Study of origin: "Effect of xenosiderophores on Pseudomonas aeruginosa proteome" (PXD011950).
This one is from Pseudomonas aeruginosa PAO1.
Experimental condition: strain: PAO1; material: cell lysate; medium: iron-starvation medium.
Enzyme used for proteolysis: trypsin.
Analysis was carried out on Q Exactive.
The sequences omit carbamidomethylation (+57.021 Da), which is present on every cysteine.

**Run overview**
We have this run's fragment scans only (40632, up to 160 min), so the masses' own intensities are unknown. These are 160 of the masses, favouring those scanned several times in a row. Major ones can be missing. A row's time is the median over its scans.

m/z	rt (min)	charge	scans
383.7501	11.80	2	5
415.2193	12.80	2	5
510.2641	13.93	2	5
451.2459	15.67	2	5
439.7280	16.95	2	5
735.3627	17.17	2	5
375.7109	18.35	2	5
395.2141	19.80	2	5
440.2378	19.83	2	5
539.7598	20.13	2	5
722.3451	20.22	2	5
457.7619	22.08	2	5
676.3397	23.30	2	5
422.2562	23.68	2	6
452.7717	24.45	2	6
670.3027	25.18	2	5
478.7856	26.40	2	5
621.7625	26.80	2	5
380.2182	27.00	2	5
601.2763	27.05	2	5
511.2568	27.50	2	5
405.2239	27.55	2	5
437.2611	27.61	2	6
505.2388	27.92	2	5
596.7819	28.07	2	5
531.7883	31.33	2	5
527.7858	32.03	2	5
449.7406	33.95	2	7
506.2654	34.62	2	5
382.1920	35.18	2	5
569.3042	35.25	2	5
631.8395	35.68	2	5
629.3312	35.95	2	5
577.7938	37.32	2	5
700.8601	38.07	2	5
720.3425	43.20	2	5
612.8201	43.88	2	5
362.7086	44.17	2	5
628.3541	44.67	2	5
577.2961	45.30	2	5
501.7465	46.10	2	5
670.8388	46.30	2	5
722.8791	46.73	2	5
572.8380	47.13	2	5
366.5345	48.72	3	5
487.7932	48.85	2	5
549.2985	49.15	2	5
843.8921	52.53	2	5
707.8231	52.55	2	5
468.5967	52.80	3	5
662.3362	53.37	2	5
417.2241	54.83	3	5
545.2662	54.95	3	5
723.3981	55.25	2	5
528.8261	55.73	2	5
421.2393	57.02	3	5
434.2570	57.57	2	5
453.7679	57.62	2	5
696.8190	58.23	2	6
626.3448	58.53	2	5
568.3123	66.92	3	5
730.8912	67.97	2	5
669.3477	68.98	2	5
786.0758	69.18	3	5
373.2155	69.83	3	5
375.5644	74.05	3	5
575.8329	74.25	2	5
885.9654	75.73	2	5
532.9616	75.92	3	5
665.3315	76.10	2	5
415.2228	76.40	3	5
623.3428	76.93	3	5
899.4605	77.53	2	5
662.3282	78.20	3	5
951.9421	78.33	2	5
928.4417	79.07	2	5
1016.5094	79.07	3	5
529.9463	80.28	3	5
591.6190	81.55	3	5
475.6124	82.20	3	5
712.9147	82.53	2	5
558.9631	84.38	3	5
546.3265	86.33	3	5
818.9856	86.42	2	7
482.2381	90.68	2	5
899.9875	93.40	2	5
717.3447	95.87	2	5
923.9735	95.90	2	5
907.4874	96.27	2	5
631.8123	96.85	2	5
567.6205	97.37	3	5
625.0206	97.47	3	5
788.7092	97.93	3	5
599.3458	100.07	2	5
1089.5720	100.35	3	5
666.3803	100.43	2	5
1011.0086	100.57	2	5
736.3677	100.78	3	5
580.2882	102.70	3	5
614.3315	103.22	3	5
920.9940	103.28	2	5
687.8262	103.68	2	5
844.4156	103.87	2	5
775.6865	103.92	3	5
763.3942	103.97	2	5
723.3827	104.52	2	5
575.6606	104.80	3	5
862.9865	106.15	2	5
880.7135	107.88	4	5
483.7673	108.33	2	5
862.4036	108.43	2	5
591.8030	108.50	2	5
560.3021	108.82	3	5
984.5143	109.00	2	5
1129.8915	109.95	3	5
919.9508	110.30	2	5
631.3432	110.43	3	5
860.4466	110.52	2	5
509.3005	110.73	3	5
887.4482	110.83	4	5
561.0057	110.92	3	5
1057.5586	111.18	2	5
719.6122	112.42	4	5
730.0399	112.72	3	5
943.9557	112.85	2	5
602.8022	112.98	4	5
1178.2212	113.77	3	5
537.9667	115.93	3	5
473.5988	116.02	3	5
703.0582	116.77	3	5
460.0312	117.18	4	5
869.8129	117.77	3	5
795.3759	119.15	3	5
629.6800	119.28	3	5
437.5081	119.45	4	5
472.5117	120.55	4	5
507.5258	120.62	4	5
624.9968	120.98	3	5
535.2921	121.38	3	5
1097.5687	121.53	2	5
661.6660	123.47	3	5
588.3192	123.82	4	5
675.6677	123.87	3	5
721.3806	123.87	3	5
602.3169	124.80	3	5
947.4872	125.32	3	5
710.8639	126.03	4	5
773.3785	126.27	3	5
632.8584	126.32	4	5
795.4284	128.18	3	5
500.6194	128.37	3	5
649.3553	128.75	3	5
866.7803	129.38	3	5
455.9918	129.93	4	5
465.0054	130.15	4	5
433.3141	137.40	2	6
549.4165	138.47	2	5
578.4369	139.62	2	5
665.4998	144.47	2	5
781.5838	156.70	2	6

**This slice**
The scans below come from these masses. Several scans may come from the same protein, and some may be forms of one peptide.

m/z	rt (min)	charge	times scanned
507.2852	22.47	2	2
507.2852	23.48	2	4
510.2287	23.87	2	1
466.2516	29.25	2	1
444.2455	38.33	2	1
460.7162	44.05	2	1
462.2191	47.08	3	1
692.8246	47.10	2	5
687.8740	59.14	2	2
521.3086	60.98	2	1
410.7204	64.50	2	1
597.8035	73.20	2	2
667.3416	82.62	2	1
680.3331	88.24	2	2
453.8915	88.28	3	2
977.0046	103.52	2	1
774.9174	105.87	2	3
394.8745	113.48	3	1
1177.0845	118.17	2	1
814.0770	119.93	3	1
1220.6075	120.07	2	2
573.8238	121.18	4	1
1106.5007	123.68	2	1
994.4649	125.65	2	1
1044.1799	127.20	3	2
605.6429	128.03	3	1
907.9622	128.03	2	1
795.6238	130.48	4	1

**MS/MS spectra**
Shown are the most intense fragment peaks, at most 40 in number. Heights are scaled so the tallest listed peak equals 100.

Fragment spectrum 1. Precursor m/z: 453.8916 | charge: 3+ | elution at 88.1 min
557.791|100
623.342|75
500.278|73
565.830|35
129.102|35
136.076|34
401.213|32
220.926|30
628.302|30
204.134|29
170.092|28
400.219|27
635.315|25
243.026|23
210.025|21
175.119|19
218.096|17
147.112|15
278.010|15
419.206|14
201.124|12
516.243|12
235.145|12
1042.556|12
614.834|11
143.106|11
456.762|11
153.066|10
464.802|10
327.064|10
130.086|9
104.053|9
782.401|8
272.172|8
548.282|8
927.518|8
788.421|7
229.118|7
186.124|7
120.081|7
Match: NMDSLANRWPR
Match confidence: 0.99
Alternatives: nothing close
Source protein: Uncharacterized protein (PA0660, Q9I5R1)
Assigned peaks:
557.791|100 = y9++
623.342|75 = none
500.278|73 = y8++
565.830|35 = none
129.102|35 = none
136.076|34 = none
401.213|32 = none
220.926|30 = none
628.302|30 = none
204.134|29 = none
170.092|28 = none
400.219|27 = y6++
635.315|25 = none
243.026|23 = none
210.025|21 = none
175.119|19 = y1
218.096|17 = a2
147.112|15 = none
278.010|15 = none
419.206|14 = none
201.124|12 = none
516.243|12 = none
235.145|12 = none
1042.556|12 = none
614.834|11 = none
143.106|11 = none
456.762|11 = y7++
153.066|10 = none
464.802|10 = none
327.064|10 = none
130.086|9 = none
104.053|9 = imm. M
782.401|8 = y6-NH3
272.172|8 = y2
548.282|8 = none
927.518|8 = none
788.421|7 = none
229.118|7 = none
186.124|7 = none
120.081|7 = none

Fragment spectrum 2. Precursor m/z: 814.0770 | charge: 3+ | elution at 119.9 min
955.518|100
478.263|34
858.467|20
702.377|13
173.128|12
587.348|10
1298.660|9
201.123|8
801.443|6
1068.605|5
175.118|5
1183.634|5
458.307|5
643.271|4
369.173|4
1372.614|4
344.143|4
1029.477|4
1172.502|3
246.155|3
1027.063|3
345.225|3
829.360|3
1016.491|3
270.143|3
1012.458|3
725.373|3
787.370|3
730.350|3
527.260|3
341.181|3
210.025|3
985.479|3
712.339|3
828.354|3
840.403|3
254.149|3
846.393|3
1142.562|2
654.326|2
Match: TVWSAGQGAGNIDDLPGVDELVAR
Match confidence: 0.99
Alternatives: nothing close
Source protein: Uncharacterized protein (PA0660, Q9I5R1)
Assigned peaks:
955.518|100 = y9
478.263|34 = y9++
858.467|20 = y8
702.377|13 = y6
173.128|12 = a2
587.348|10 = y5
1298.660|9 = y12
201.123|8 = b2
801.443|6 = y7
1068.605|5 = y10
175.118|5 = y1
1183.634|5 = y11
458.307|5 = y4
643.271|4 = none
369.173|4 = int(PGVD)
1372.614|4 = b14
344.143|4 = int(IDD)
1029.477|4 = b11
1172.502|3 = none
246.155|3 = y2
1027.063|3 = none
345.225|3 = y3
829.360|3 = none
1016.491|3 = none
270.143|3 = none
1012.458|3 = b11-NH3
725.373|3 = none
787.370|3 = b8
730.350|3 = b7
527.260|3 = b5-H2O
341.181|3 = none
210.025|3 = none
985.479|3 = none
712.339|3 = b7-H2O
828.354|3 = none
840.403|3 = b9-H2O
254.149|3 = int(PGV)
846.393|3 = none
1142.562|2 = b12
654.326|2 = none

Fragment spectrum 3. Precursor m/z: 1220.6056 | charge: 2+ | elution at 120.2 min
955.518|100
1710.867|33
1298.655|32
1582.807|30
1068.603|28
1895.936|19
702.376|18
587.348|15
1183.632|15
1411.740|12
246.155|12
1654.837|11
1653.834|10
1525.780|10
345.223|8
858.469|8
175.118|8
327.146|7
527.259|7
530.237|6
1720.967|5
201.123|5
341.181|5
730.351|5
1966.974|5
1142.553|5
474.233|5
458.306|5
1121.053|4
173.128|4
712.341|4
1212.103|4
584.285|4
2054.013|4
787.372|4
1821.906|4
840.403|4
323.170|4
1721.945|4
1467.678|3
Same neutral mass as scan 2, in a different charge state and at about the same time. The peaks in common include scan 2's y4, y5, y6, y8, y9, y10, y11 and y12.
Match: TVWSAGQGAGNIDDLPGVDELVAR
Match confidence: 0.99
Alternatives: nothing close
Source protein: Uncharacterized protein (PA0660, Q9I5R1)
Assigned peaks:
955.518|100 = y9
1710.867|33 = y17
1298.655|32 = y12
1582.807|30 = y15
1068.603|28 = y10
1895.936|19 = y19
702.376|18 = y6
587.348|15 = y5
1183.632|15 = y11
1411.740|12 = y13
246.155|12 = y2
1654.837|11 = y16 isotope
1653.834|10 = y16
1525.780|10 = y14
345.223|8 = y3
858.469|8 = y8
175.118|8 = y1
327.146|7 = none
527.259|7 = b5-H2O
530.237|6 = none
1720.967|5 = none
201.123|5 = b2
341.181|5 = none
730.351|5 = b7
1966.974|5 = y20
1142.553|5 = b12
474.233|5 = b4
458.306|5 = y4
1121.053|4 = none
173.128|4 = a2
712.341|4 = b7-H2O
1212.103|4 = parent-NH3++
584.285|4 = b6-H2O
2054.013|4 = y21
787.372|4 = b8
1821.906|4 = y18-NH3
840.403|4 = b9-H2O
323.170|4 = none
1721.945|4 = none
1467.678|3 = b15-H2O

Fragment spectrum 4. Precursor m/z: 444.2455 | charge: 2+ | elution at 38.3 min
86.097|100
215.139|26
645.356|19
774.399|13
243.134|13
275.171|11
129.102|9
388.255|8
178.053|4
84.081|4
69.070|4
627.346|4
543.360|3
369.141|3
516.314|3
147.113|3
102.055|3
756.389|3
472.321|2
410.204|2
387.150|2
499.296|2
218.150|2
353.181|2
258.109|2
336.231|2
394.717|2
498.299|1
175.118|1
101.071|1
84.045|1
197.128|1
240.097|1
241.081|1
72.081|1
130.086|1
Match: IEEQLGAK
Match confidence: 0.99
Alternatives: nothing close
Source protein: Enolase (eno, Q9HXZ5) (or a close relative)
Assigned peaks:
86.097|100 = imm. L/I
215.139|26 = a2
645.356|19 = y6
774.399|13 = y7
243.134|13 = b2
275.171|11 = y3
129.102|9 = y1-H2O
388.255|8 = y4
178.053|4 = none
84.081|4 = imm. K-NH3
69.070|4 = none
627.346|4 = y6-H2O
543.360|3 = none
369.141|3 = int(EEQ-H2O)
516.314|3 = y5
147.113|3 = y1
102.055|3 = imm. E
756.389|3 = y7-H2O
472.321|2 = none
410.204|2 = none
387.150|2 = int(EEQ)
499.296|2 = none
218.150|2 = y2
353.181|2 = none
258.109|2 = int(EQ)
336.231|2 = none
394.717|2 = none
498.299|1 = none
175.118|1 = none
101.071|1 = imm. Q
84.045|1 = imm. E-H2O
197.128|1 = none
240.097|1 = int(EQ-H2O)
241.081|1 = none
72.081|1 = none
130.086|1 = y1-NH3

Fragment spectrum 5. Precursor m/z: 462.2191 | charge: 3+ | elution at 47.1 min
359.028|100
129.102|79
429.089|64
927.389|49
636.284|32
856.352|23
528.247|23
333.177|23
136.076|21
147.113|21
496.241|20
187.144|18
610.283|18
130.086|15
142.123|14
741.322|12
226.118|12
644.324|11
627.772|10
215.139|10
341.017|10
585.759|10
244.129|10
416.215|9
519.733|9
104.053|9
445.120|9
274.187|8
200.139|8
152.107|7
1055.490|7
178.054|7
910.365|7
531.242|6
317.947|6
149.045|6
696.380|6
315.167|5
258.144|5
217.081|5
Match: LTDKADMNYGEK
Match confidence: 0.99
Alternatives: nothing close
Source protein: Uncharacterized protein (PA0660, Q9I5R1)
Assigned peaks:
359.028|100 = none
129.102|79 = y1-H2O
429.089|64 = none
927.389|49 = y8
636.284|32 = y11++
856.352|23 = y7
528.247|23 = y9++
333.177|23 = y3
136.076|21 = imm. Y
147.113|21 = y1
496.241|20 = y4
187.144|18 = a2
610.283|18 = y5
130.086|15 = y1-NH3
142.123|14 = none
741.322|12 = y6
226.118|12 = none
644.324|11 = b6
627.772|10 = y11-NH3++
215.139|10 = b2
341.017|10 = none
585.759|10 = y10++
244.129|10 = int(DK)
416.215|9 = int(TDKA)
519.733|9 = y9-NH3++
104.053|9 = imm. M
445.120|9 = none
274.187|8 = none
200.139|8 = int(KA)
152.107|7 = none
1055.490|7 = y9
178.054|7 = none
910.365|7 = y8-NH3
531.242|6 = none
317.947|6 = none
149.045|6 = none
696.380|6 = none
315.167|5 = y3-H2O
258.144|5 = y2-H2O
217.081|5 = int(TD)

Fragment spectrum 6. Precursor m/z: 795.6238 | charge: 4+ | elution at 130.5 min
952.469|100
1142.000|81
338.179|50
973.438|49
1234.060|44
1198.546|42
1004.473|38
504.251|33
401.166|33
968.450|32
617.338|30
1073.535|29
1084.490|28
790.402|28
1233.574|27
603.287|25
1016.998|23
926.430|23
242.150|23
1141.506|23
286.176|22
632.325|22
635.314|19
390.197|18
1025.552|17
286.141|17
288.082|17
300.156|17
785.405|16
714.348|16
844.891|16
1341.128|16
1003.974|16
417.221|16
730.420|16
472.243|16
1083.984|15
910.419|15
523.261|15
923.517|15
Match: LGDDVTLALDCASSEFFKDGKYDLEGEGK
Match confidence: 0.90
Alternatives: nothing close
Source protein: Enolase (eno, Q9HXZ5)
Assigned peaks:
952.469|100 = none
1142.000|81 = none
338.179|50 = none
973.438|49 = none
1234.060|44 = none
1198.546|42 = none
1004.473|38 = y18++ isotope
504.251|33 = none
401.166|33 = b4
968.450|32 = y17++
617.338|30 = none
1073.535|29 = none
1084.490|28 = y19++ isotope
790.402|28 = none
1233.574|27 = y22++
603.287|25 = none
1016.998|23 = none
926.430|23 = none
242.150|23 = none
1141.506|23 = y20++
286.176|22 = int(TLA)
632.325|22 = y6
635.314|19 = none
390.197|18 = y4
1025.552|17 = none
286.141|17 = b3
288.082|17 = int(GDD)
300.156|17 = int(ALD)
785.405|16 = b8
714.348|16 = none
844.891|16 = none
1341.128|16 = none
1003.974|16 = y18++
417.221|16 = none
730.420|16 = none
472.243|16 = none
1083.984|15 = y19++
910.419|15 = y8
523.261|15 = none
923.517|15 = none

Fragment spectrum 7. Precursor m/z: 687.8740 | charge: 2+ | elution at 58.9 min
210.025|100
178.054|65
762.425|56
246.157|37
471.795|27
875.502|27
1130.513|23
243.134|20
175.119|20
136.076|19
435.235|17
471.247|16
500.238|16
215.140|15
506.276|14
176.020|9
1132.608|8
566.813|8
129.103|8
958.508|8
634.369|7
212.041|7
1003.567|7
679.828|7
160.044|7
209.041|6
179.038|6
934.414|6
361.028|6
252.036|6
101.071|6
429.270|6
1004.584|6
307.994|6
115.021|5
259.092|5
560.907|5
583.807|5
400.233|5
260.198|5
Compared with scan 4, this peptide measures about 487.26 Da heavier. Shared peaks include scan 4's b2. Moved by the same mass: that scan's y1 to 634.369 (y5 here), y3 to 762.425 (y7 here), y4 to 875.502 (y8 here), y5 to 1003.567 (y9 here), y6 to 1132.608 (y10 here).
Match: IEEQLGAKAPYR
Match confidence: 0.99
Alternatives: nothing close
Source protein: Enolase (eno, Q9HXZ5)
Assigned peaks:
210.025|100 = none
178.054|65 = none
762.425|56 = y7
246.157|37 = none
471.795|27 = none
875.502|27 = y8
1130.513|23 = none
243.134|20 = b2
175.119|20 = y1
136.076|19 = imm. Y
435.235|17 = y3
471.247|16 = none
500.238|16 = b4
215.140|15 = a2
506.276|14 = y4
176.020|9 = none
1132.608|8 = y10
566.813|8 = y10++
129.103|8 = none
958.508|8 = none
634.369|7 = y5
212.041|7 = none
1003.567|7 = y9
679.828|7 = none
160.044|7 = none
209.041|6 = none
179.038|6 = none
934.414|6 = none
361.028|6 = none
252.036|6 = none
101.071|6 = imm. Q
429.270|6 = none
1004.584|6 = none
307.994|6 = none
115.021|5 = none
259.092|5 = none
560.907|5 = none
583.807|5 = none
400.233|5 = none
260.198|5 = none

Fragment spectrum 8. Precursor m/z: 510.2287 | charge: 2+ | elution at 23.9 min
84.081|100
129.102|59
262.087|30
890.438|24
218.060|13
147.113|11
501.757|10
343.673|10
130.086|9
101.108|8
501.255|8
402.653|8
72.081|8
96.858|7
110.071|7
Match: M(+15.99)NYLYDGK
Match confidence: 0.70
Alternatives: nothing close
Source protein: Uncharacterized protein (L4V69_01975, A0A1V0M6N6), if the peptide is right
Assigned peaks:
84.081|100 = imm. K-NH3
129.102|59 = y1-H2O
262.087|30 = b2
890.438|24 = none
218.060|13 = none
147.113|11 = y1
501.757|10 = none
343.673|10 = none
130.086|9 = y1-NH3
101.108|8 = imm. K
501.255|8 = none
402.653|8 = none
72.081|8 = none
96.858|7 = none
110.071|7 = none

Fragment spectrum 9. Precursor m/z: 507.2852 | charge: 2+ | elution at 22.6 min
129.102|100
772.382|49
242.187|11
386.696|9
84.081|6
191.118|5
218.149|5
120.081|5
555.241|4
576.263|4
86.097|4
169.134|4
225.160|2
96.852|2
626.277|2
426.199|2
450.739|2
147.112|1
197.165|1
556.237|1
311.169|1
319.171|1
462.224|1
Match: LKPVNDEAK
Match confidence: 0.99
Alternatives: nothing close
Source protein: Uncharacterized protein (PA0660, Q9I5R1)
Assigned peaks:
129.102|100 = y1-H2O
772.382|49 = y7
242.187|11 = b2
386.696|9 = y7++
84.081|6 = imm. K-NH3
191.118|5 = none
218.149|5 = y2
120.081|5 = none
555.241|4 = int(PVNDE)
576.263|4 = y5
86.097|4 = imm. L/I
169.134|4 = none
225.160|2 = b2-NH3
96.852|2 = none
626.277|2 = int(PVNDEA)
426.199|2 = int(PVND)
450.739|2 = y8++
147.112|1 = y1
197.165|1 = none
556.237|1 = none
311.169|1 = int(PVN)
319.171|1 = none
462.224|1 = y4

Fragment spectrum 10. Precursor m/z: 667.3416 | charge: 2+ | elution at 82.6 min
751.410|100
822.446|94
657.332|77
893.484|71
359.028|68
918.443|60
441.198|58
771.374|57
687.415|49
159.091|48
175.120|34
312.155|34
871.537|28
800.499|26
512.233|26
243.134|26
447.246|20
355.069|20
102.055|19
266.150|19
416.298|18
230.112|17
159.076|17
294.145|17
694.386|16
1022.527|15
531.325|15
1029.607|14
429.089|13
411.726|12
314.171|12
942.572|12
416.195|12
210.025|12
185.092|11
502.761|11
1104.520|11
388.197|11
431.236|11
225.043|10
Match: (-17.03)-QSLEAAGYDLKR
Match confidence: 0.99
Alternatives: nothing close
Source protein: Uncharacterized protein (PA0660, Q9I5R1)
Assigned peaks:
751.410|100 = y6
822.446|94 = y7
657.332|77 = none
893.484|71 = y8
359.028|68 = none
918.443|60 = none
441.198|58 = b4
771.374|57 = none
687.415|49 = none
159.091|48 = none
175.120|34 = y1
312.155|34 = b3
871.537|28 = none
800.499|26 = none
512.233|26 = b5
243.134|26 = int(LE)
447.246|20 = y8++
355.069|20 = none
102.055|19 = imm. E
266.150|19 = none
416.298|18 = y3
230.112|17 = none
159.076|17 = none
294.145|17 = b3-H2O
694.386|16 = y5
1022.527|15 = y9
531.325|15 = y4
1029.607|14 = none
429.089|13 = none
411.726|12 = y7++
314.171|12 = int(LEA)
942.572|12 = none
416.195|12 = none
210.025|12 = none
185.092|11 = none
502.761|11 = y9-H2O++
1104.520|11 = none
388.197|11 = none
431.236|11 = none
225.043|10 = none
Likely co-fragmented peptide: TGAWFNPEAGQR [z=2] - b2 (159.076); b3 (230.112); b4 (416.195); y4 (431.236); y6 (657.332); y7 (771.374); y8 (918.443); y9 (1104.520)

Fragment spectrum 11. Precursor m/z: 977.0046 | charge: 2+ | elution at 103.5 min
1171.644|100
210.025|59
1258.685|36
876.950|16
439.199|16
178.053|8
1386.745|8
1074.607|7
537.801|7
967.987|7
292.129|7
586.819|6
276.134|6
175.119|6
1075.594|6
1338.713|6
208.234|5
Match: QYFQQSPPPGTYIASLR
Match confidence: 0.90
Alternatives: nothing close
Source protein: N-acetylmuramoyl-L-alanine amidase AmiC (amiC_4, A0A9Q2Y704)
Assigned peaks:
1171.644|100 = y11
210.025|59 = none
1258.685|36 = y12
876.950|16 = none
439.199|16 = b3
178.053|8 = none
1386.745|8 = y13
1074.607|7 = y10
537.801|7 = y10++
967.987|7 = parent-H2O++
292.129|7 = b2
586.819|6 = none
276.134|6 = int(FQ)
175.119|6 = y1
1075.594|6 = none
1338.713|6 = none
208.234|5 = none

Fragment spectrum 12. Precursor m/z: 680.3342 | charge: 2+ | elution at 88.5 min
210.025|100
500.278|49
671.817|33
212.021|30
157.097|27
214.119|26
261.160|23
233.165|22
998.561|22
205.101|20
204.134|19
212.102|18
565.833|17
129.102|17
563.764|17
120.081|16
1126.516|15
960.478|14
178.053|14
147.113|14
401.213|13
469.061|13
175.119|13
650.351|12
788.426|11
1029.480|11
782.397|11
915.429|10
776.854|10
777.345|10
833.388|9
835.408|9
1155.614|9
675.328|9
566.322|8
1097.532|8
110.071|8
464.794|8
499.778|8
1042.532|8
Match: NMDSLANRWPR
Match confidence: 0.60
Alternatives: nothing close
Source protein: Uncharacterized protein (PA0660, Q9I5R1), if the peptide is right
Assigned peaks:
210.025|100 = none
500.278|49 = y8++
671.817|33 = parent-NH3++
212.021|30 = none
157.097|27 = none
214.119|26 = none
261.160|23 = none
233.165|22 = none
998.561|22 = none
205.101|20 = none
204.134|19 = none
212.102|18 = none
565.833|17 = none
129.102|17 = none
563.764|17 = none
120.081|16 = none
1126.516|15 = none
960.478|14 = none
178.053|14 = none
147.113|14 = none
401.213|13 = none
469.061|13 = none
175.119|13 = y1
650.351|12 = none
788.426|11 = none
1029.480|11 = none
782.397|11 = y6-NH3
915.429|10 = none
776.854|10 = none
777.345|10 = none
833.388|9 = none
835.408|9 = none
1155.614|9 = none
675.328|9 = none
566.322|8 = none
1097.532|8 = y9-NH3
110.071|8 = none
464.794|8 = none
499.778|8 = none
1042.532|8 = none

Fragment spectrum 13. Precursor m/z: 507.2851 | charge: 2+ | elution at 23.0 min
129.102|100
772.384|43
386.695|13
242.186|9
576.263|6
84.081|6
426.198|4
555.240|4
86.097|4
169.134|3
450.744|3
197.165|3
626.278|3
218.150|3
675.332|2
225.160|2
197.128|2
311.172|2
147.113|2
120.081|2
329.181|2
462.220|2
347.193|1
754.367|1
The same precursor as scan 9 and at about the same time. Shared peaks include that scan's b2, y1, y2, y4, y5, y7, y7++ and y8++.
Match: LKPVNDEAK
Match confidence: 0.99
Alternatives: nothing close
Source protein: Uncharacterized protein (PA0660, Q9I5R1)
Assigned peaks:
129.102|100 = y1-H2O
772.384|43 = y7
386.695|13 = y7++
242.186|9 = b2
576.263|6 = y5
84.081|6 = imm. K-NH3
426.198|4 = int(PVND)
555.240|4 = int(PVNDE)
86.097|4 = imm. L/I
169.134|3 = int(PV-CO)
450.744|3 = y8++
197.165|3 = none
626.278|3 = int(PVNDEA)
218.150|3 = y2
675.332|2 = y6
225.160|2 = b2-NH3
197.128|2 = int(PV)
311.172|2 = int(PVN)
147.113|2 = y1
120.081|2 = none
329.181|2 = y3-H2O
462.220|2 = y4
347.193|1 = y3
754.367|1 = y7-H2O

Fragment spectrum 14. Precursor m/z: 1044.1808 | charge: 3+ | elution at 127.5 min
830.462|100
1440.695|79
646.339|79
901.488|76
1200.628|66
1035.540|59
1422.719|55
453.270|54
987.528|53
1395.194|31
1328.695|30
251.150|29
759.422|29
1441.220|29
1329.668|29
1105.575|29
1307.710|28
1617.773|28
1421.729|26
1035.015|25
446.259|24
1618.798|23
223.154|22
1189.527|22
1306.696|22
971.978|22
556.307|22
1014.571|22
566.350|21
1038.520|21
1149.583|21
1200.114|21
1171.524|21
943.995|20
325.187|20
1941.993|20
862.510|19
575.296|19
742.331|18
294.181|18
Match: GLNTAVGDEGGFAPNLSSNEDALAAIAEAVEK
Match confidence: 0.90
Alternatives: nothing close
Source protein: Enolase (eno, Q9HXZ5)
Assigned peaks:
830.462|100 = y8
1440.695|79 = none
646.339|79 = y6
901.488|76 = y9
1200.628|66 = y12
1035.540|59 = none
1422.719|55 = none
453.270|54 = none
987.528|53 = none
1395.194|31 = none
1328.695|30 = none
251.150|29 = none
759.422|29 = y7
1441.220|29 = none
1329.668|29 = y13
1105.575|29 = none
1307.710|28 = none
1617.773|28 = y16
1421.729|26 = none
1035.015|25 = none
446.259|24 = y4
1618.798|23 = none
223.154|22 = none
1189.527|22 = b13
1306.696|22 = none
971.978|22 = none
556.307|22 = b6
1014.571|22 = y10
566.350|21 = none
1038.520|21 = parent-NH3+++
1149.583|21 = none
1200.114|21 = none
1171.524|21 = b13-H2O
943.995|20 = none
325.187|20 = none
1941.993|20 = y19
862.510|19 = none
575.296|19 = y5
742.331|18 = none
294.181|18 = none

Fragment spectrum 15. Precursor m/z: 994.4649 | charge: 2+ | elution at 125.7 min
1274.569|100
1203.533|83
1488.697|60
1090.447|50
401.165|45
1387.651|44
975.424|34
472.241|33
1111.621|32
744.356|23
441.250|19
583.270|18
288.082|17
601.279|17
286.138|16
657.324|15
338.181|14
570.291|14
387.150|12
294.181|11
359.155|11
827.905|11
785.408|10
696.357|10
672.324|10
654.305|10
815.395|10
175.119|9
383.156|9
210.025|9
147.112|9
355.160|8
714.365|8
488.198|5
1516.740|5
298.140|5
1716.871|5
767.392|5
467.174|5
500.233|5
Against scan 6, this peptide measures about 1191.55 Da lighter. The peaks in common include scan 6's b3, b4 and b8.
Match: LGDDVTLALDCASSEFFK
Match confidence: 0.90
Alternatives: nothing close
Source protein: Enolase (eno, Q9HXZ5)
Assigned peaks:
1274.569|100 = y11
1203.533|83 = y10
1488.697|60 = y13
1090.447|50 = y9
401.165|45 = b4
1387.651|44 = y12
975.424|34 = y8
472.241|33 = a5
1111.621|32 = none
744.356|23 = y6
441.250|19 = y3
583.270|18 = b6-H2O
288.082|17 = int(GDD)
601.279|17 = b6
286.138|16 = b3
657.324|15 = y5
338.181|14 = none
570.291|14 = y4
387.150|12 = int(GDDV)
294.181|11 = y2
359.155|11 = none
827.905|11 = none
785.408|10 = b8
696.357|10 = b7-H2O
672.324|10 = none
654.305|10 = none
815.395|10 = y7
175.119|9 = none
383.156|9 = b4-H2O
210.025|9 = none
147.112|9 = y1
355.160|8 = none
714.365|8 = b7
488.198|5 = none
1516.740|5 = none
298.140|5 = none
1716.871|5 = none
767.392|5 = b8-H2O
467.174|5 = none
500.233|5 = b5

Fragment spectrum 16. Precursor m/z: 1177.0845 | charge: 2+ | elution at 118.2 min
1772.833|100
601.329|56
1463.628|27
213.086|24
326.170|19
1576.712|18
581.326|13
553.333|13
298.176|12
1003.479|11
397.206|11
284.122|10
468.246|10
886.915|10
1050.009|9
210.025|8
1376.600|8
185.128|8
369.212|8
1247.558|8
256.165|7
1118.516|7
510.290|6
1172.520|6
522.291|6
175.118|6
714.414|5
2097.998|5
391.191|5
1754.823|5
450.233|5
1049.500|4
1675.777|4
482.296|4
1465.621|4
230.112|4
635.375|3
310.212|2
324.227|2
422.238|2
Match: ALAPDIPVLSEEDCEIPLSER
Match confidence: 0.99
Alternatives: nothing close
Source protein: 3'(2'),5'-bisphosphate nucleotidase CysQ (cysQ, Q9HU14)
Assigned peaks:
1772.833|100 = y15
601.329|56 = y5
1463.628|27 = y12
213.086|24 = int(PD)
326.170|19 = int(PDI)
1576.712|18 = y13
581.326|13 = b6
553.333|13 = a6
298.176|12 = int(PLS)
1003.479|11 = y8
397.206|11 = int(LAPD)
284.122|10 = int(APD)
468.246|10 = b5
886.915|10 = y15++
1050.009|9 = y18++ isotope
210.025|8 = none
1376.600|8 = y11
185.128|8 = b2
369.212|8 = none
1247.558|8 = y10
256.165|7 = b3
1118.516|7 = y9
510.290|6 = none
1172.520|6 = none
522.291|6 = int(PDIPV)
175.118|6 = y1
714.414|5 = y6
2097.998|5 = y18
391.191|5 = y3
1754.823|5 = y15-H2O
450.233|5 = b5-H2O
1049.500|4 = y18++
1675.777|4 = y14
482.296|4 = none
1465.621|4 = none
230.112|4 = none
635.375|3 = int(PDIPVL)
310.212|2 = int(IPV)
324.227|2 = int(IPL)
422.238|2 = none

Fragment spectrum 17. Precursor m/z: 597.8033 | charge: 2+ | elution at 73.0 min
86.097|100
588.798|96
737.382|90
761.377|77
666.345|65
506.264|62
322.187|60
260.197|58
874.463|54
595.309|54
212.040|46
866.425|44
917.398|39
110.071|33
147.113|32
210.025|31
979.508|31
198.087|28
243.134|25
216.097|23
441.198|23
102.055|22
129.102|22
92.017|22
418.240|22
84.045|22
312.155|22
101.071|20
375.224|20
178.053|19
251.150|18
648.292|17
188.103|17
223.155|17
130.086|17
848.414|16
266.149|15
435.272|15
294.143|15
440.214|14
Match: QSLEAAGYDLK
Match confidence: 0.99
Alternatives: nothing close
Source protein: Uncharacterized protein (PA0660, Q9I5R1)
Assigned peaks:
86.097|100 = imm. L/I
588.798|96 = parent-H2O++
737.382|90 = y7
761.377|77 = none
666.345|65 = y6
506.264|62 = none
322.187|60 = none
260.197|58 = y2
874.463|54 = none
595.309|54 = y5
212.040|46 = none
866.425|44 = y8
917.398|39 = b9-H2O
110.071|33 = none
147.113|32 = y1
210.025|31 = none
979.508|31 = y9
198.087|28 = b2-H2O
243.134|25 = int(LE)
216.097|23 = b2
441.198|23 = b4-NH3
102.055|22 = imm. E
129.102|22 = y1-H2O
92.017|22 = none
418.240|22 = none
84.045|22 = imm. E-H2O
312.155|22 = b3-NH3
101.071|20 = a1
375.224|20 = y3
178.053|19 = none
251.150|18 = none
648.292|17 = none
188.103|17 = a2
223.155|17 = none
130.086|17 = y1-NH3
848.414|16 = y8-H2O
266.149|15 = none
435.272|15 = none
294.143|15 = none
440.214|14 = b4-H2O
Likely co-fragmented peptide: LAHILDDSGVR [z=2] - b3 (322.187); y4 (418.240); b4 (435.272); y6 (648.292); y7 (761.377); y8 (874.463)

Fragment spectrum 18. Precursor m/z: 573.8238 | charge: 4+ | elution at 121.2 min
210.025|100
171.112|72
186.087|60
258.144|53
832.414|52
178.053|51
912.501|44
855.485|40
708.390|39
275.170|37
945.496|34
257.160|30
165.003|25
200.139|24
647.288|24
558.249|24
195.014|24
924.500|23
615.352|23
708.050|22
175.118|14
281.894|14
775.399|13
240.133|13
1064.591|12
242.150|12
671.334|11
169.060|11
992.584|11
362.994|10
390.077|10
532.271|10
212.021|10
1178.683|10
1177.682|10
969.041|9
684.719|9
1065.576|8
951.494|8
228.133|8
Match: AVANINGPIRDLLLGKDAADQK
Match confidence: 0.99
Alternatives: nothing close
Source protein: Enolase (eno, Q9HXZ5)
Assigned peaks:
210.025|100 = none
171.112|72 = b2
186.087|60 = int(AN)
258.144|53 = y2-NH3
832.414|52 = y8
178.053|51 = none
912.501|44 = y17++
855.485|40 = y16++
708.390|39 = y20+++ isotope
275.170|37 = y2
945.496|34 = y9
257.160|30 = y2-H2O
165.003|25 = none
200.139|24 = int(NI-CO)
647.288|24 = none
558.249|24 = none
195.014|24 = none
924.500|23 = none
615.352|23 = none
708.050|22 = y20+++
175.118|14 = none
281.894|14 = none
775.399|13 = y7
240.133|13 = none
1064.591|12 = none
242.150|12 = b3
671.334|11 = none
169.060|11 = none
992.584|11 = none
362.994|10 = none
390.077|10 = none
532.271|10 = y5
212.021|10 = none
1178.683|10 = none
1177.682|10 = none
969.041|9 = y18++
684.719|9 = none
1065.576|8 = none
951.494|8 = none
228.133|8 = int(NI)

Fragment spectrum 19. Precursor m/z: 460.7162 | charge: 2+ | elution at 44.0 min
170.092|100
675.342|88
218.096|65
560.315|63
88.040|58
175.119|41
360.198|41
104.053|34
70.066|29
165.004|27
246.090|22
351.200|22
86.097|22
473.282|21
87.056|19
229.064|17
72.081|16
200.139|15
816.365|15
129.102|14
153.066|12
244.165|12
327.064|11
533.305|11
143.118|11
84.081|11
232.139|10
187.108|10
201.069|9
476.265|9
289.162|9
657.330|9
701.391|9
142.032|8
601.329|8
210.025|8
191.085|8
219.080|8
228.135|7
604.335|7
Match: NMDSLANR
Match confidence: 0.99
Alternatives: nothing close
Source protein: Uncharacterized protein (PA0660, Q9I5R1)
Assigned peaks:
170.092|100 = none
675.342|88 = y6
218.096|65 = a2
560.315|63 = y5
88.040|58 = imm. D
175.119|41 = y1
360.198|41 = y3
104.053|34 = imm. M
70.066|29 = none
165.004|27 = none
246.090|22 = b2
351.200|22 = none
86.097|22 = imm. L/I
473.282|21 = y4
87.056|19 = a1
229.064|17 = b2-NH3
72.081|16 = none
200.139|15 = none
816.365|15 = none
129.102|14 = none
153.066|12 = none
244.165|12 = none
327.064|11 = none
533.305|11 = none
143.118|11 = none
84.081|11 = none
232.139|10 = none
187.108|10 = none
201.069|9 = none
476.265|9 = none
289.162|9 = y2
657.330|9 = y6-H2O
701.391|9 = none
142.032|8 = none
601.329|8 = none
210.025|8 = none
191.085|8 = none
219.080|8 = none
228.135|7 = none
604.335|7 = none

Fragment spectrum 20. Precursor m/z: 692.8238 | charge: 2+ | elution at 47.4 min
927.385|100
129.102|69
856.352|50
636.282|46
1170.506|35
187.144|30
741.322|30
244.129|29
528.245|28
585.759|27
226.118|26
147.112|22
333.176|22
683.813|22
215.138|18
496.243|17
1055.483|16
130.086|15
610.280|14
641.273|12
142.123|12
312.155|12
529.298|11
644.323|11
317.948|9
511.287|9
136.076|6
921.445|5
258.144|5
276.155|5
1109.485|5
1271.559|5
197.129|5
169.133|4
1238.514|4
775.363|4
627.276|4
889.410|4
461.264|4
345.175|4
Same neutral mass as scan 5, at another charge and at about the same time. Recurring here: scan 5's y5, y6, y7, y8, y9, y9++, y10++ and y11++.
Match: LTDKADMNYGEK
Match confidence: 0.99
Alternatives: nothing close
Source protein: Uncharacterized protein (PA0660, Q9I5R1)
Assigned peaks:
927.385|100 = y8
129.102|69 = y1-H2O
856.352|50 = y7
636.282|46 = y11++
1170.506|35 = y10
187.144|30 = a2
741.322|30 = y6
244.129|29 = int(DK)
528.245|28 = y9++
585.759|27 = y10++
226.118|26 = none
147.112|22 = y1
333.176|22 = y3
683.813|22 = parent-H2O++
215.138|18 = b2
496.243|17 = y4
1055.483|16 = y9
130.086|15 = y1-NH3
610.280|14 = y5
641.273|12 = none
142.123|12 = none
312.155|12 = b3-H2O
529.298|11 = b5
644.323|11 = b6
317.948|9 = none
511.287|9 = b5-H2O
136.076|6 = imm. Y
921.445|5 = none
258.144|5 = y2-H2O
276.155|5 = y2
1109.485|5 = b10
1271.559|5 = y11
197.129|5 = b2-H2O
169.133|4 = none
1238.514|4 = none
775.363|4 = b7
627.276|4 = y11-H2O++
889.410|4 = b8
461.264|4 = none
345.175|4 = int(TDK)

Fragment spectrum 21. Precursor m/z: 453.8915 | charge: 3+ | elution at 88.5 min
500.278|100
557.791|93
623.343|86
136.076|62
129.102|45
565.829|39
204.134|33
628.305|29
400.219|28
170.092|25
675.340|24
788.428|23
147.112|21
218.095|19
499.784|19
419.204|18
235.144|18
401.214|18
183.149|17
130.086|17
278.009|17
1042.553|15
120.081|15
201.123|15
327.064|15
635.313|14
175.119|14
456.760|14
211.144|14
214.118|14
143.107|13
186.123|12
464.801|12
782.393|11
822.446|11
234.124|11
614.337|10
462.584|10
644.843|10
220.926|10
Same precursor as scan 1 and at about the same time. The peaks in common include scan 1's y1, y6++, y7++, y8++ and y9++.
Match: NMDSLANRWPR
Match confidence: 0.99
Alternatives: nothing close
Source protein: Uncharacterized protein (PA0660, Q9I5R1)
Assigned peaks:
500.278|100 = y8++
557.791|93 = y9++
623.343|86 = none
136.076|62 = none
129.102|45 = none
565.829|39 = none
204.134|33 = none
628.305|29 = none
400.219|28 = y6++
170.092|25 = none
675.340|24 = none
788.428|23 = none
147.112|21 = none
218.095|19 = a2
499.784|19 = none
419.204|18 = none
235.144|18 = none
401.214|18 = none
183.149|17 = none
130.086|17 = none
278.009|17 = none
1042.553|15 = none
120.081|15 = none
201.123|15 = none
327.064|15 = none
635.313|14 = none
175.119|14 = y1
456.760|14 = y7++
211.144|14 = none
214.118|14 = none
143.107|13 = none
186.123|12 = none
464.801|12 = none
782.393|11 = none
822.446|11 = none
234.124|11 = none
614.337|10 = none
462.584|10 = none
644.843|10 = none
220.926|10 = none

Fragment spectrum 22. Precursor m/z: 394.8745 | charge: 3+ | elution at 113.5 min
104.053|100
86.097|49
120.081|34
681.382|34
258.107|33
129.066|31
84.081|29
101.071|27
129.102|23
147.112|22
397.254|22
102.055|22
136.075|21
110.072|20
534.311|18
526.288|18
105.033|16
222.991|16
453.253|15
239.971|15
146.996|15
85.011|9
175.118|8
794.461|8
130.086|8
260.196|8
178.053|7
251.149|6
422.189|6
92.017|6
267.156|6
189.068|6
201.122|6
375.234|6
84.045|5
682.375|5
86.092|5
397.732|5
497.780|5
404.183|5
Match: MGAEIFHHLK
Match confidence: 0.99
Alternatives: nothing close
Source protein: Enolase (eno, Q9HXZ5)
Assigned peaks:
104.053|100 = imm. M
86.097|49 = imm. L/I
120.081|34 = imm. F
681.382|34 = y5
258.107|33 = int(GAE)
129.066|31 = int(GA)
84.081|29 = imm. K-NH3
101.071|27 = int(GA-CO)
129.102|23 = y1-H2O
147.112|22 = y1
397.254|22 = y3
102.055|22 = imm. E
136.075|21 = none
110.072|20 = imm. H
534.311|18 = y4
526.288|18 = y9++
105.033|16 = none
222.991|16 = none
453.253|15 = y7-H2O++
239.971|15 = none
146.996|15 = none
85.011|9 = none
175.118|8 = none
794.461|8 = y6
130.086|8 = y1-NH3
260.196|8 = y2
178.053|7 = none
251.149|6 = int(HL)
422.189|6 = int(FHH)
92.017|6 = none
267.156|6 = none
189.068|6 = b2
201.122|6 = none
375.234|6 = none
84.045|5 = imm. E-H2O
682.375|5 = none
86.092|5 = none
397.732|5 = y6++
497.780|5 = y8++
404.183|5 = none

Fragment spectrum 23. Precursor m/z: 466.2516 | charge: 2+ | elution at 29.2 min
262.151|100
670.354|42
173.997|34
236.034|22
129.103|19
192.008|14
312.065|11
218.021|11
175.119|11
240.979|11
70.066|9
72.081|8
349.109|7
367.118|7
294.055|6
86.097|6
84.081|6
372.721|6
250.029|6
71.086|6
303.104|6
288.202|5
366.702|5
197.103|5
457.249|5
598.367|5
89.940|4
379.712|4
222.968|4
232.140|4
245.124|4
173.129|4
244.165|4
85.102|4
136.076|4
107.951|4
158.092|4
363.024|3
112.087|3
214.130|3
Match: GREVLDSR
Match confidence: 0.90
Alternatives: nothing close
Source protein: Enolase (eno, Q9HXZ5)
Assigned peaks:
262.151|100 = y2
670.354|42 = b6
173.997|34 = none
236.034|22 = none
129.103|19 = none
192.008|14 = none
312.065|11 = none
218.021|11 = none
175.119|11 = y1
240.979|11 = none
70.066|9 = none
72.081|8 = imm. V
349.109|7 = none
367.118|7 = none
294.055|6 = none
86.097|6 = imm. L/I
84.081|6 = none
372.721|6 = none
250.029|6 = none
71.086|6 = none
303.104|6 = none
288.202|5 = none
366.702|5 = none
197.103|5 = b2-NH3
457.249|5 = parent-H2O++
598.367|5 = none
89.940|4 = none
379.712|4 = none
222.968|4 = none
232.140|4 = none
245.124|4 = y2-NH3
173.129|4 = none
244.165|4 = none
85.102|4 = none
136.076|4 = none
107.951|4 = none
158.092|4 = y1-NH3
363.024|3 = none
112.087|3 = imm. R-NH3
214.130|3 = b2

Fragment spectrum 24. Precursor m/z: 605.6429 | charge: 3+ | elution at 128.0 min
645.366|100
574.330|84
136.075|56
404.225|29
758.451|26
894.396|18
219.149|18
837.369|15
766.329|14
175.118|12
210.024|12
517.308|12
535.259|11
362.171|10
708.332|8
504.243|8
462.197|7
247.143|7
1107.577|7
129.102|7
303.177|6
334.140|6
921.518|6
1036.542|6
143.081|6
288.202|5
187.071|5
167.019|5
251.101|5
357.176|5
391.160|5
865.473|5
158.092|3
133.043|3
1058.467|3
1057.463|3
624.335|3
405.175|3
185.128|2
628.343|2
Match: VFDAAGFADYLAGLTQR
Match confidence: 0.99
Alternatives: nothing close
Source protein: Enolase (eno, Q9HXZ5)
Assigned peaks:
645.366|100 = y6
574.330|84 = y5
136.075|56 = imm. Y
404.225|29 = y3
758.451|26 = y7
894.396|18 = b9
219.149|18 = a2
837.369|15 = none
766.329|14 = none
175.118|12 = y1
210.024|12 = none
517.308|12 = y4
535.259|11 = none
362.171|10 = b3
708.332|8 = b7
504.243|8 = b5
462.197|7 = none
247.143|7 = b2
1107.577|7 = y10
129.102|7 = none
303.177|6 = y2
334.140|6 = int(FDA)
921.518|6 = y8
1036.542|6 = y9
143.081|6 = int(AA)
288.202|5 = none
187.071|5 = int(DA)
167.019|5 = none
251.101|5 = none
357.176|5 = none
391.160|5 = int(GFAD)
865.473|5 = none
158.092|3 = y1-NH3
133.043|3 = none
1058.467|3 = b10 isotope
1057.463|3 = b10
624.335|3 = none
405.175|3 = int(FDAA)
185.128|2 = int(LA)
628.343|2 = y6-NH3

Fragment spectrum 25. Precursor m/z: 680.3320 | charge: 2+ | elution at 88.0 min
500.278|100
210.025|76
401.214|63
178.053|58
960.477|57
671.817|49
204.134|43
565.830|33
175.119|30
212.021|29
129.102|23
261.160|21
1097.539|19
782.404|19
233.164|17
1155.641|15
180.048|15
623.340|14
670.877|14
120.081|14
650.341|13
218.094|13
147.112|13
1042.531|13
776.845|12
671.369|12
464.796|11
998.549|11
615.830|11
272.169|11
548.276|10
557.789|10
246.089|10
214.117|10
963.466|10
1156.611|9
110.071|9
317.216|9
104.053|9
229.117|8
Same neutral mass as scan 21, at another charge and at about the same time. Shared peaks include scan 21's y1, y8++ and y9++.
Match: NMDSLANRWPR
Match confidence: 0.90
Alternatives: nothing close
Source protein: Uncharacterized protein (PA0660, Q9I5R1)
Assigned peaks:
500.278|100 = y8++
210.025|76 = none
401.214|63 = none
178.053|58 = none
960.477|57 = none
671.817|49 = parent-NH3++
204.134|43 = none
565.830|33 = none
175.119|30 = y1
212.021|29 = none
129.102|23 = none
261.160|21 = none
1097.539|19 = y9-NH3
782.404|19 = y6-NH3
233.164|17 = none
1155.641|15 = none
180.048|15 = none
623.340|14 = none
670.877|14 = none
120.081|14 = none
650.341|13 = none
218.094|13 = a2
147.112|13 = none
1042.531|13 = none
776.845|12 = none
671.369|12 = none
464.796|11 = none
998.549|11 = none
615.830|11 = none
272.169|11 = y2
548.276|10 = none
557.789|10 = y9++
246.089|10 = b2
214.117|10 = none
963.466|10 = none
1156.611|9 = none
110.071|9 = none
317.216|9 = none
104.053|9 = imm. M
229.117|8 = none

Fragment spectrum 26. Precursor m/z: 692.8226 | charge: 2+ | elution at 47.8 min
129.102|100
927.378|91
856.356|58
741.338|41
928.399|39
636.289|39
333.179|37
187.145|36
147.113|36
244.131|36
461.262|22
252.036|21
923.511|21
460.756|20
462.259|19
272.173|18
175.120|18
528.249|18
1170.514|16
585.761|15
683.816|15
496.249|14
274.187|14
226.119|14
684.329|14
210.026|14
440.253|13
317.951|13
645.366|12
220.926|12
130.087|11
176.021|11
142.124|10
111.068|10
Same precursor as scan 20 and at about the same time. Recurring here: scan 20's y4, y6, y7, y8, y9++, y10, y10++ and y11++.
Match: LTDKADMNYGEK
Match confidence: 0.99
Alternatives: nothing close
Source protein: Uncharacterized protein (PA0660, Q9I5R1)
Assigned peaks:
129.102|100 = y1-H2O
927.378|91 = y8
856.356|58 = y7
741.338|41 = y6
928.399|39 = none
636.289|39 = y11++
333.179|37 = y3
187.145|36 = a2
147.113|36 = y1
244.131|36 = int(DK)
461.262|22 = none
252.036|21 = none
923.511|21 = none
460.756|20 = none
462.259|19 = none
272.173|18 = none
175.120|18 = none
528.249|18 = y9++
1170.514|16 = y10
585.761|15 = y10++
683.816|15 = parent-H2O++
496.249|14 = y4
274.187|14 = none
226.119|14 = none
684.329|14 = parent-NH3++
210.026|14 = none
440.253|13 = b4-H2O
317.951|13 = none
645.366|12 = none
220.926|12 = none
130.087|11 = y1-NH3
176.021|11 = none
142.124|10 = none
111.068|10 = none

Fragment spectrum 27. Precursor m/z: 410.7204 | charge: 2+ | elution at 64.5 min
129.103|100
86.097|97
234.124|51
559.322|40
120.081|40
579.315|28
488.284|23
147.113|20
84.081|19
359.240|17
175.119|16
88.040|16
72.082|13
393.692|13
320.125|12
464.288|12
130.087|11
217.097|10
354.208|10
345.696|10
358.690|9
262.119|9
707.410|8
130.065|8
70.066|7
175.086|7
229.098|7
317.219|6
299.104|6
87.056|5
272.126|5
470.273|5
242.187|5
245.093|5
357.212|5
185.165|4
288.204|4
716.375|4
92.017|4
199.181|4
Match: NFAEALR
Match confidence: 0.99
Alternatives: nothing close
Source protein: Enolase (eno, Q9HXZ5)
Assigned peaks:
129.103|100 = none
86.097|97 = imm. L/I
234.124|51 = a2
559.322|40 = y5
120.081|40 = imm. F
579.315|28 = none
488.284|23 = y4
147.113|20 = none
84.081|19 = none
359.240|17 = y3
175.119|16 = y1
88.040|16 = none
72.082|13 = none
393.692|13 = none
320.125|12 = none
464.288|12 = none
130.087|11 = none
217.097|10 = none
354.208|10 = none
345.696|10 = none
358.690|9 = none
262.119|9 = b2
707.410|8 = none
130.065|8 = none
70.066|7 = none
175.086|7 = none
229.098|7 = none
317.219|6 = none
299.104|6 = none
87.056|5 = a1
272.126|5 = int(AEA)
470.273|5 = y4-H2O
242.187|5 = none
245.093|5 = b2-NH3
357.212|5 = none
185.165|4 = none
288.204|4 = y2
716.375|4 = none
92.017|4 = none
199.181|4 = none
Likely co-fragmented peptide: LKDFGIK [z=2] - y1 (147.113); b2 (242.187); y3 (317.219); b3 (357.212); y4 (464.288); y5 (579.315); y6 (707.410)

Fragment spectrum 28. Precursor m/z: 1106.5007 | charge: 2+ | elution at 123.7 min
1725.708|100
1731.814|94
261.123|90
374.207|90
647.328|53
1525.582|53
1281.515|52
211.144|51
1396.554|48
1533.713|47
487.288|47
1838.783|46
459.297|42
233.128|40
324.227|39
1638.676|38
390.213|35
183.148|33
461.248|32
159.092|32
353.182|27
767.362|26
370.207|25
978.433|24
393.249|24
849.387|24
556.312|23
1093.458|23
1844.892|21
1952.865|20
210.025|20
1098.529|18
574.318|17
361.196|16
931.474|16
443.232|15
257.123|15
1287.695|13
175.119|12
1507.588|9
Match: YPIISIEDGMDESDWAGWK
Match confidence: 0.99
Alternatives: nothing close
Source protein: Enolase (eno, Q9HXZ5)
Assigned peaks:
1725.708|100 = y15
1731.814|94 = none
261.123|90 = b2
374.207|90 = b3
647.328|53 = y5
1525.582|53 = y13
1281.515|52 = y11
211.144|51 = int(PI)
1396.554|48 = y12
1533.713|47 = none
487.288|47 = b4
1838.783|46 = y16
459.297|42 = a4
233.128|40 = a2
324.227|39 = int(PII)
1638.676|38 = y14
390.213|35 = y3
183.148|33 = int(PI-CO)
461.248|32 = y4
159.092|32 = imm. W
353.182|27 = none
767.362|26 = none
370.207|25 = none
978.433|24 = y8
393.249|24 = none
849.387|24 = y7
556.312|23 = b5-H2O
1093.458|23 = y9
1844.892|21 = none
1952.865|20 = none
210.025|20 = none
1098.529|18 = none
574.318|17 = b5
361.196|16 = none
931.474|16 = b8
443.232|15 = none
257.123|15 = none
1287.695|13 = none
175.119|12 = none
1507.588|9 = y13-H2O

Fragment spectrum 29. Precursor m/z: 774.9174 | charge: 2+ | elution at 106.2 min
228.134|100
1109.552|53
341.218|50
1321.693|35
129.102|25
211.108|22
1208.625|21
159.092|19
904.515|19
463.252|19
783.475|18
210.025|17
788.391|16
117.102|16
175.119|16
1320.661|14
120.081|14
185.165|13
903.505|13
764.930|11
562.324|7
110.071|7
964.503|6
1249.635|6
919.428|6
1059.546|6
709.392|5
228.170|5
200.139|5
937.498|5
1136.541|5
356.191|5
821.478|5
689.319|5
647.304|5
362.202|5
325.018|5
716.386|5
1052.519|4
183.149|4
Match: VQLVGDDLFVTNTK
Match confidence: 0.99
Alternatives: nothing close
Source protein: Enolase (eno, Q9HXZ5)
Assigned peaks:
228.134|100 = b2
1109.552|53 = y10
341.218|50 = b3
1321.693|35 = y12
129.102|25 = y1-H2O
211.108|22 = b2-NH3
1208.625|21 = y11
159.092|19 = none
904.515|19 = none
463.252|19 = y4
783.475|18 = none
210.025|17 = none
788.391|16 = none
117.102|16 = none
175.119|16 = none
1320.661|14 = none
120.081|14 = imm. F
185.165|13 = none
903.505|13 = none
764.930|11 = none
562.324|7 = y5
110.071|7 = none
964.503|6 = none
1249.635|6 = none
919.428|6 = none
1059.546|6 = none
709.392|5 = y6
228.170|5 = none
200.139|5 = a2
937.498|5 = y8
1136.541|5 = none
356.191|5 = none
821.478|5 = none
689.319|5 = none
647.304|5 = none
362.202|5 = y3
325.018|5 = none
716.386|5 = y13-H2O++
1052.519|4 = y9
183.149|4 = none

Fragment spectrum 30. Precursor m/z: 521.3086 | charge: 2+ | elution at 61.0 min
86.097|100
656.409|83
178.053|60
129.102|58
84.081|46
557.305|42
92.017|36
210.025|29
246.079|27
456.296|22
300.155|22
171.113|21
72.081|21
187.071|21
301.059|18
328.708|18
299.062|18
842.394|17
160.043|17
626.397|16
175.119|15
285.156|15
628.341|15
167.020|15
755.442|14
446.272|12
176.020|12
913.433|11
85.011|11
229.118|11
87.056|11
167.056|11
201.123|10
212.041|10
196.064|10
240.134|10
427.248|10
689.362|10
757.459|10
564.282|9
Match: LGNTPITAVR
Match confidence: 0.99
Alternatives: nothing close
Source protein: N-acetylmuramoyl-L-alanine amidase AmiC (amiC_4, A0A9Q2Y704)
Assigned peaks:
86.097|100 = imm. L/I
656.409|83 = y6
178.053|60 = none
129.102|58 = none
84.081|46 = none
557.305|42 = none
92.017|36 = none
210.025|29 = none
246.079|27 = none
456.296|22 = none
300.155|22 = none
171.113|21 = b2
72.081|21 = imm. V
187.071|21 = none
301.059|18 = none
328.708|18 = y6++
299.062|18 = none
842.394|17 = none
160.043|17 = none
626.397|16 = none
175.119|15 = y1
285.156|15 = b3
628.341|15 = none
167.020|15 = none
755.442|14 = none
446.272|12 = y4
176.020|12 = none
913.433|11 = none
85.011|11 = none
229.118|11 = none
87.056|11 = imm. N
167.056|11 = none
201.123|10 = none
212.041|10 = none
196.064|10 = none
240.134|10 = none
427.248|10 = y8-H2O++
689.362|10 = none
757.459|10 = y7
564.282|9 = none

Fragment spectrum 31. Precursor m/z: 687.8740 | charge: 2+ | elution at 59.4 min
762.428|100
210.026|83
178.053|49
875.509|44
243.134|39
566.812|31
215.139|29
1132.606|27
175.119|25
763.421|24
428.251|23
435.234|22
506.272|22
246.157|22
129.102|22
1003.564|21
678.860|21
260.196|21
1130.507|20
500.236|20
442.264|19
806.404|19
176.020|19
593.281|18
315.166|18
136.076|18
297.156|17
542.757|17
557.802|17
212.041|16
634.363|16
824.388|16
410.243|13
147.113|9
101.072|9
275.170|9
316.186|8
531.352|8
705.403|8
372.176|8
The same precursor as scan 7 and at about the same time. Shared peaks include that scan's y3, y4, y5, y7, y8, y9, y10 and y10++.
Match: IEEQLGAKAPYR
Match confidence: 0.99
Alternatives: nothing close
Source protein: Enolase (eno, Q9HXZ5)
Assigned peaks:
762.428|100 = y7
210.026|83 = none
178.053|49 = none
875.509|44 = y8
243.134|39 = b2
566.812|31 = y10++
215.139|29 = a2
1132.606|27 = y10
175.119|25 = y1
763.421|24 = none
428.251|23 = none
435.234|22 = y3
506.272|22 = y4
246.157|22 = none
129.102|22 = none
1003.564|21 = y9
678.860|21 = parent-H2O++
260.196|21 = none
1130.507|20 = none
500.236|20 = b4
442.264|19 = none
806.404|19 = none
176.020|19 = none
593.281|18 = none
315.166|18 = none
136.076|18 = imm. Y
297.156|17 = none
542.757|17 = none
557.802|17 = y10-H2O++
212.041|16 = none
634.363|16 = y5
824.388|16 = none
410.243|13 = none
147.113|9 = none
101.072|9 = imm. Q
275.170|9 = none
316.186|8 = none
531.352|8 = none
705.403|8 = y6
372.176|8 = b3

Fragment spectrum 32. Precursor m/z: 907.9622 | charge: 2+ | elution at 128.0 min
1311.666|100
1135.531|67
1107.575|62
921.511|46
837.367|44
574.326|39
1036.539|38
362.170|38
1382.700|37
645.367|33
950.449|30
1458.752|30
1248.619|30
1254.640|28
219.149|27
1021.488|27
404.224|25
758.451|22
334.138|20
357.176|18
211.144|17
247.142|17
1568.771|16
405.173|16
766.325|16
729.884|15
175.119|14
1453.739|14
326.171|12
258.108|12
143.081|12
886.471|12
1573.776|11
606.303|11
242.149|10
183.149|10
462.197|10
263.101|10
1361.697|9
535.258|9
The same neutral mass as scan 24, at another charge and at about the same time. Shared peaks include that scan's y1, y3, y5, y6, y7, y8, y9 and y10.
Match: VFDAAGFADYLAGLTQR
Match confidence: 0.99
Alternatives: nothing close
Source protein: Enolase (eno, Q9HXZ5)
Assigned peaks:
1311.666|100 = y12
1135.531|67 = none
1107.575|62 = y10
921.511|46 = y8
837.367|44 = none
574.326|39 = y5
1036.539|38 = y9
362.170|38 = b3
1382.700|37 = y13
645.367|33 = y6
950.449|30 = none
1458.752|30 = none
1248.619|30 = none
1254.640|28 = y11
219.149|27 = a2
1021.488|27 = none
404.224|25 = y3
758.451|22 = y7
334.138|20 = int(FDA)
357.176|18 = none
211.144|17 = none
247.142|17 = b2
1568.771|16 = y15
405.173|16 = int(FDAA)
766.325|16 = none
729.884|15 = none
175.119|14 = y1
1453.739|14 = y14
326.171|12 = none
258.108|12 = int(DAA)
143.081|12 = int(AA)
886.471|12 = none
1573.776|11 = none
606.303|11 = none
242.149|10 = int(LAG)
183.149|10 = none
462.197|10 = none
263.101|10 = int(FD)
1361.697|9 = none
535.258|9 = none

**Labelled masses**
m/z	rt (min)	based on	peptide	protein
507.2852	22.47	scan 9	LKPVNDEAK	Uncharacterized protein (Q9I5R1)
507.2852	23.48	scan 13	LKPVNDEAK	Uncharacterized protein (Q9I5R1)
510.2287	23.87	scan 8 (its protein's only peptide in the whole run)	M(+15.99)NYLYDGK (uncertain)	Uncharacterized protein (A0A1V0M6N6), if the peptide is right (rests on one peptide)
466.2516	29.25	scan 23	GREVLDSR	eno
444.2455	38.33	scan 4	IEEQLGAK	eno (or a close relative)
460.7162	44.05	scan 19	NMDSLANR	Uncharacterized protein (Q9I5R1)
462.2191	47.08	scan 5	LTDKADMNYGEK	Uncharacterized protein (Q9I5R1)
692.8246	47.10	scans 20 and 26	LTDKADMNYGEK	Uncharacterized protein (Q9I5R1)
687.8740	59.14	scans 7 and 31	IEEQLGAKAPYR	eno
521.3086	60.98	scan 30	LGNTPITAVR	N-acetylmuramoyl-L-alanine amidase AmiC (A0A9Q2Y704)
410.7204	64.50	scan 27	NFAEALR	eno
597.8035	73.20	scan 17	QSLEAAGYDLK	Uncharacterized protein (Q9I5R1)
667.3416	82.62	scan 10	(-17.03)-QSLEAAGYDLKR	Uncharacterized protein (Q9I5R1)
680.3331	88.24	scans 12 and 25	NMDSLANRWPR	Uncharacterized protein (Q9I5R1)
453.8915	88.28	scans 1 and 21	NMDSLANRWPR	Uncharacterized protein (Q9I5R1)
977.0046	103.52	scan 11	QYFQQSPPPGTYIASLR	N-acetylmuramoyl-L-alanine amidase AmiC (A0A9Q2Y704)
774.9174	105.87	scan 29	VQLVGDDLFVTNTK	eno
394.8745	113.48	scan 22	MGAEIFHHLK	eno
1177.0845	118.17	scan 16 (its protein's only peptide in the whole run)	ALAPDIPVLSEEDCEIPLSER	cysQ (rests on one peptide)
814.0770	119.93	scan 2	TVWSAGQGAGNIDDLPGVDELVAR	Uncharacterized protein (Q9I5R1)
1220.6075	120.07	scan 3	TVWSAGQGAGNIDDLPGVDELVAR	Uncharacterized protein (Q9I5R1)
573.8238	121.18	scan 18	AVANINGPIRDLLLGKDAADQK	eno
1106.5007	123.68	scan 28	YPIISIEDGMDESDWAGWK	eno
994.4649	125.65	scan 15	LGDDVTLALDCASSEFFK	eno
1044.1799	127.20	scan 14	GLNTAVGDEGGFAPNLSSNEDALAAIAEAVEK	eno
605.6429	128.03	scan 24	VFDAAGFADYLAGLTQR	eno
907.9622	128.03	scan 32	VFDAAGFADYLAGLTQR	eno
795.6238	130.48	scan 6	LGDDVTLALDCASSEFFKDGKYDLEGEGK	eno

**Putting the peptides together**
- Scans 1, 2, 3, 5, 9, 10, 13, 17, 19, 20, 21, 25 and 26: 7 peptides of Uncharacterized protein (PA0660, Q9I5R1). These scans cover residues 242-274, 278-301 and 312-322 of its 322 residues. Scan 12 may belong here too.
- Scans 4, 6, 7, 14, 15, 18, 22, 23, 24, 27, 28, 29, 31 and 32: 12 peptides of Enolase (eno, Q9HXZ5). These scans cover residues 9-16, 67-88, 178-194, 201-232, 237-301, 311-324 and 411-422 of its 429 residues. 1 of the peptides could also come from a close relative.
- Scans 11 and 30: 2 peptides of N-acetylmuramoyl-L-alanine amidase AmiC (amiC_4, A0A9Q2Y704). These scans cover residues 84-93 and 398-414 of its 475 residues.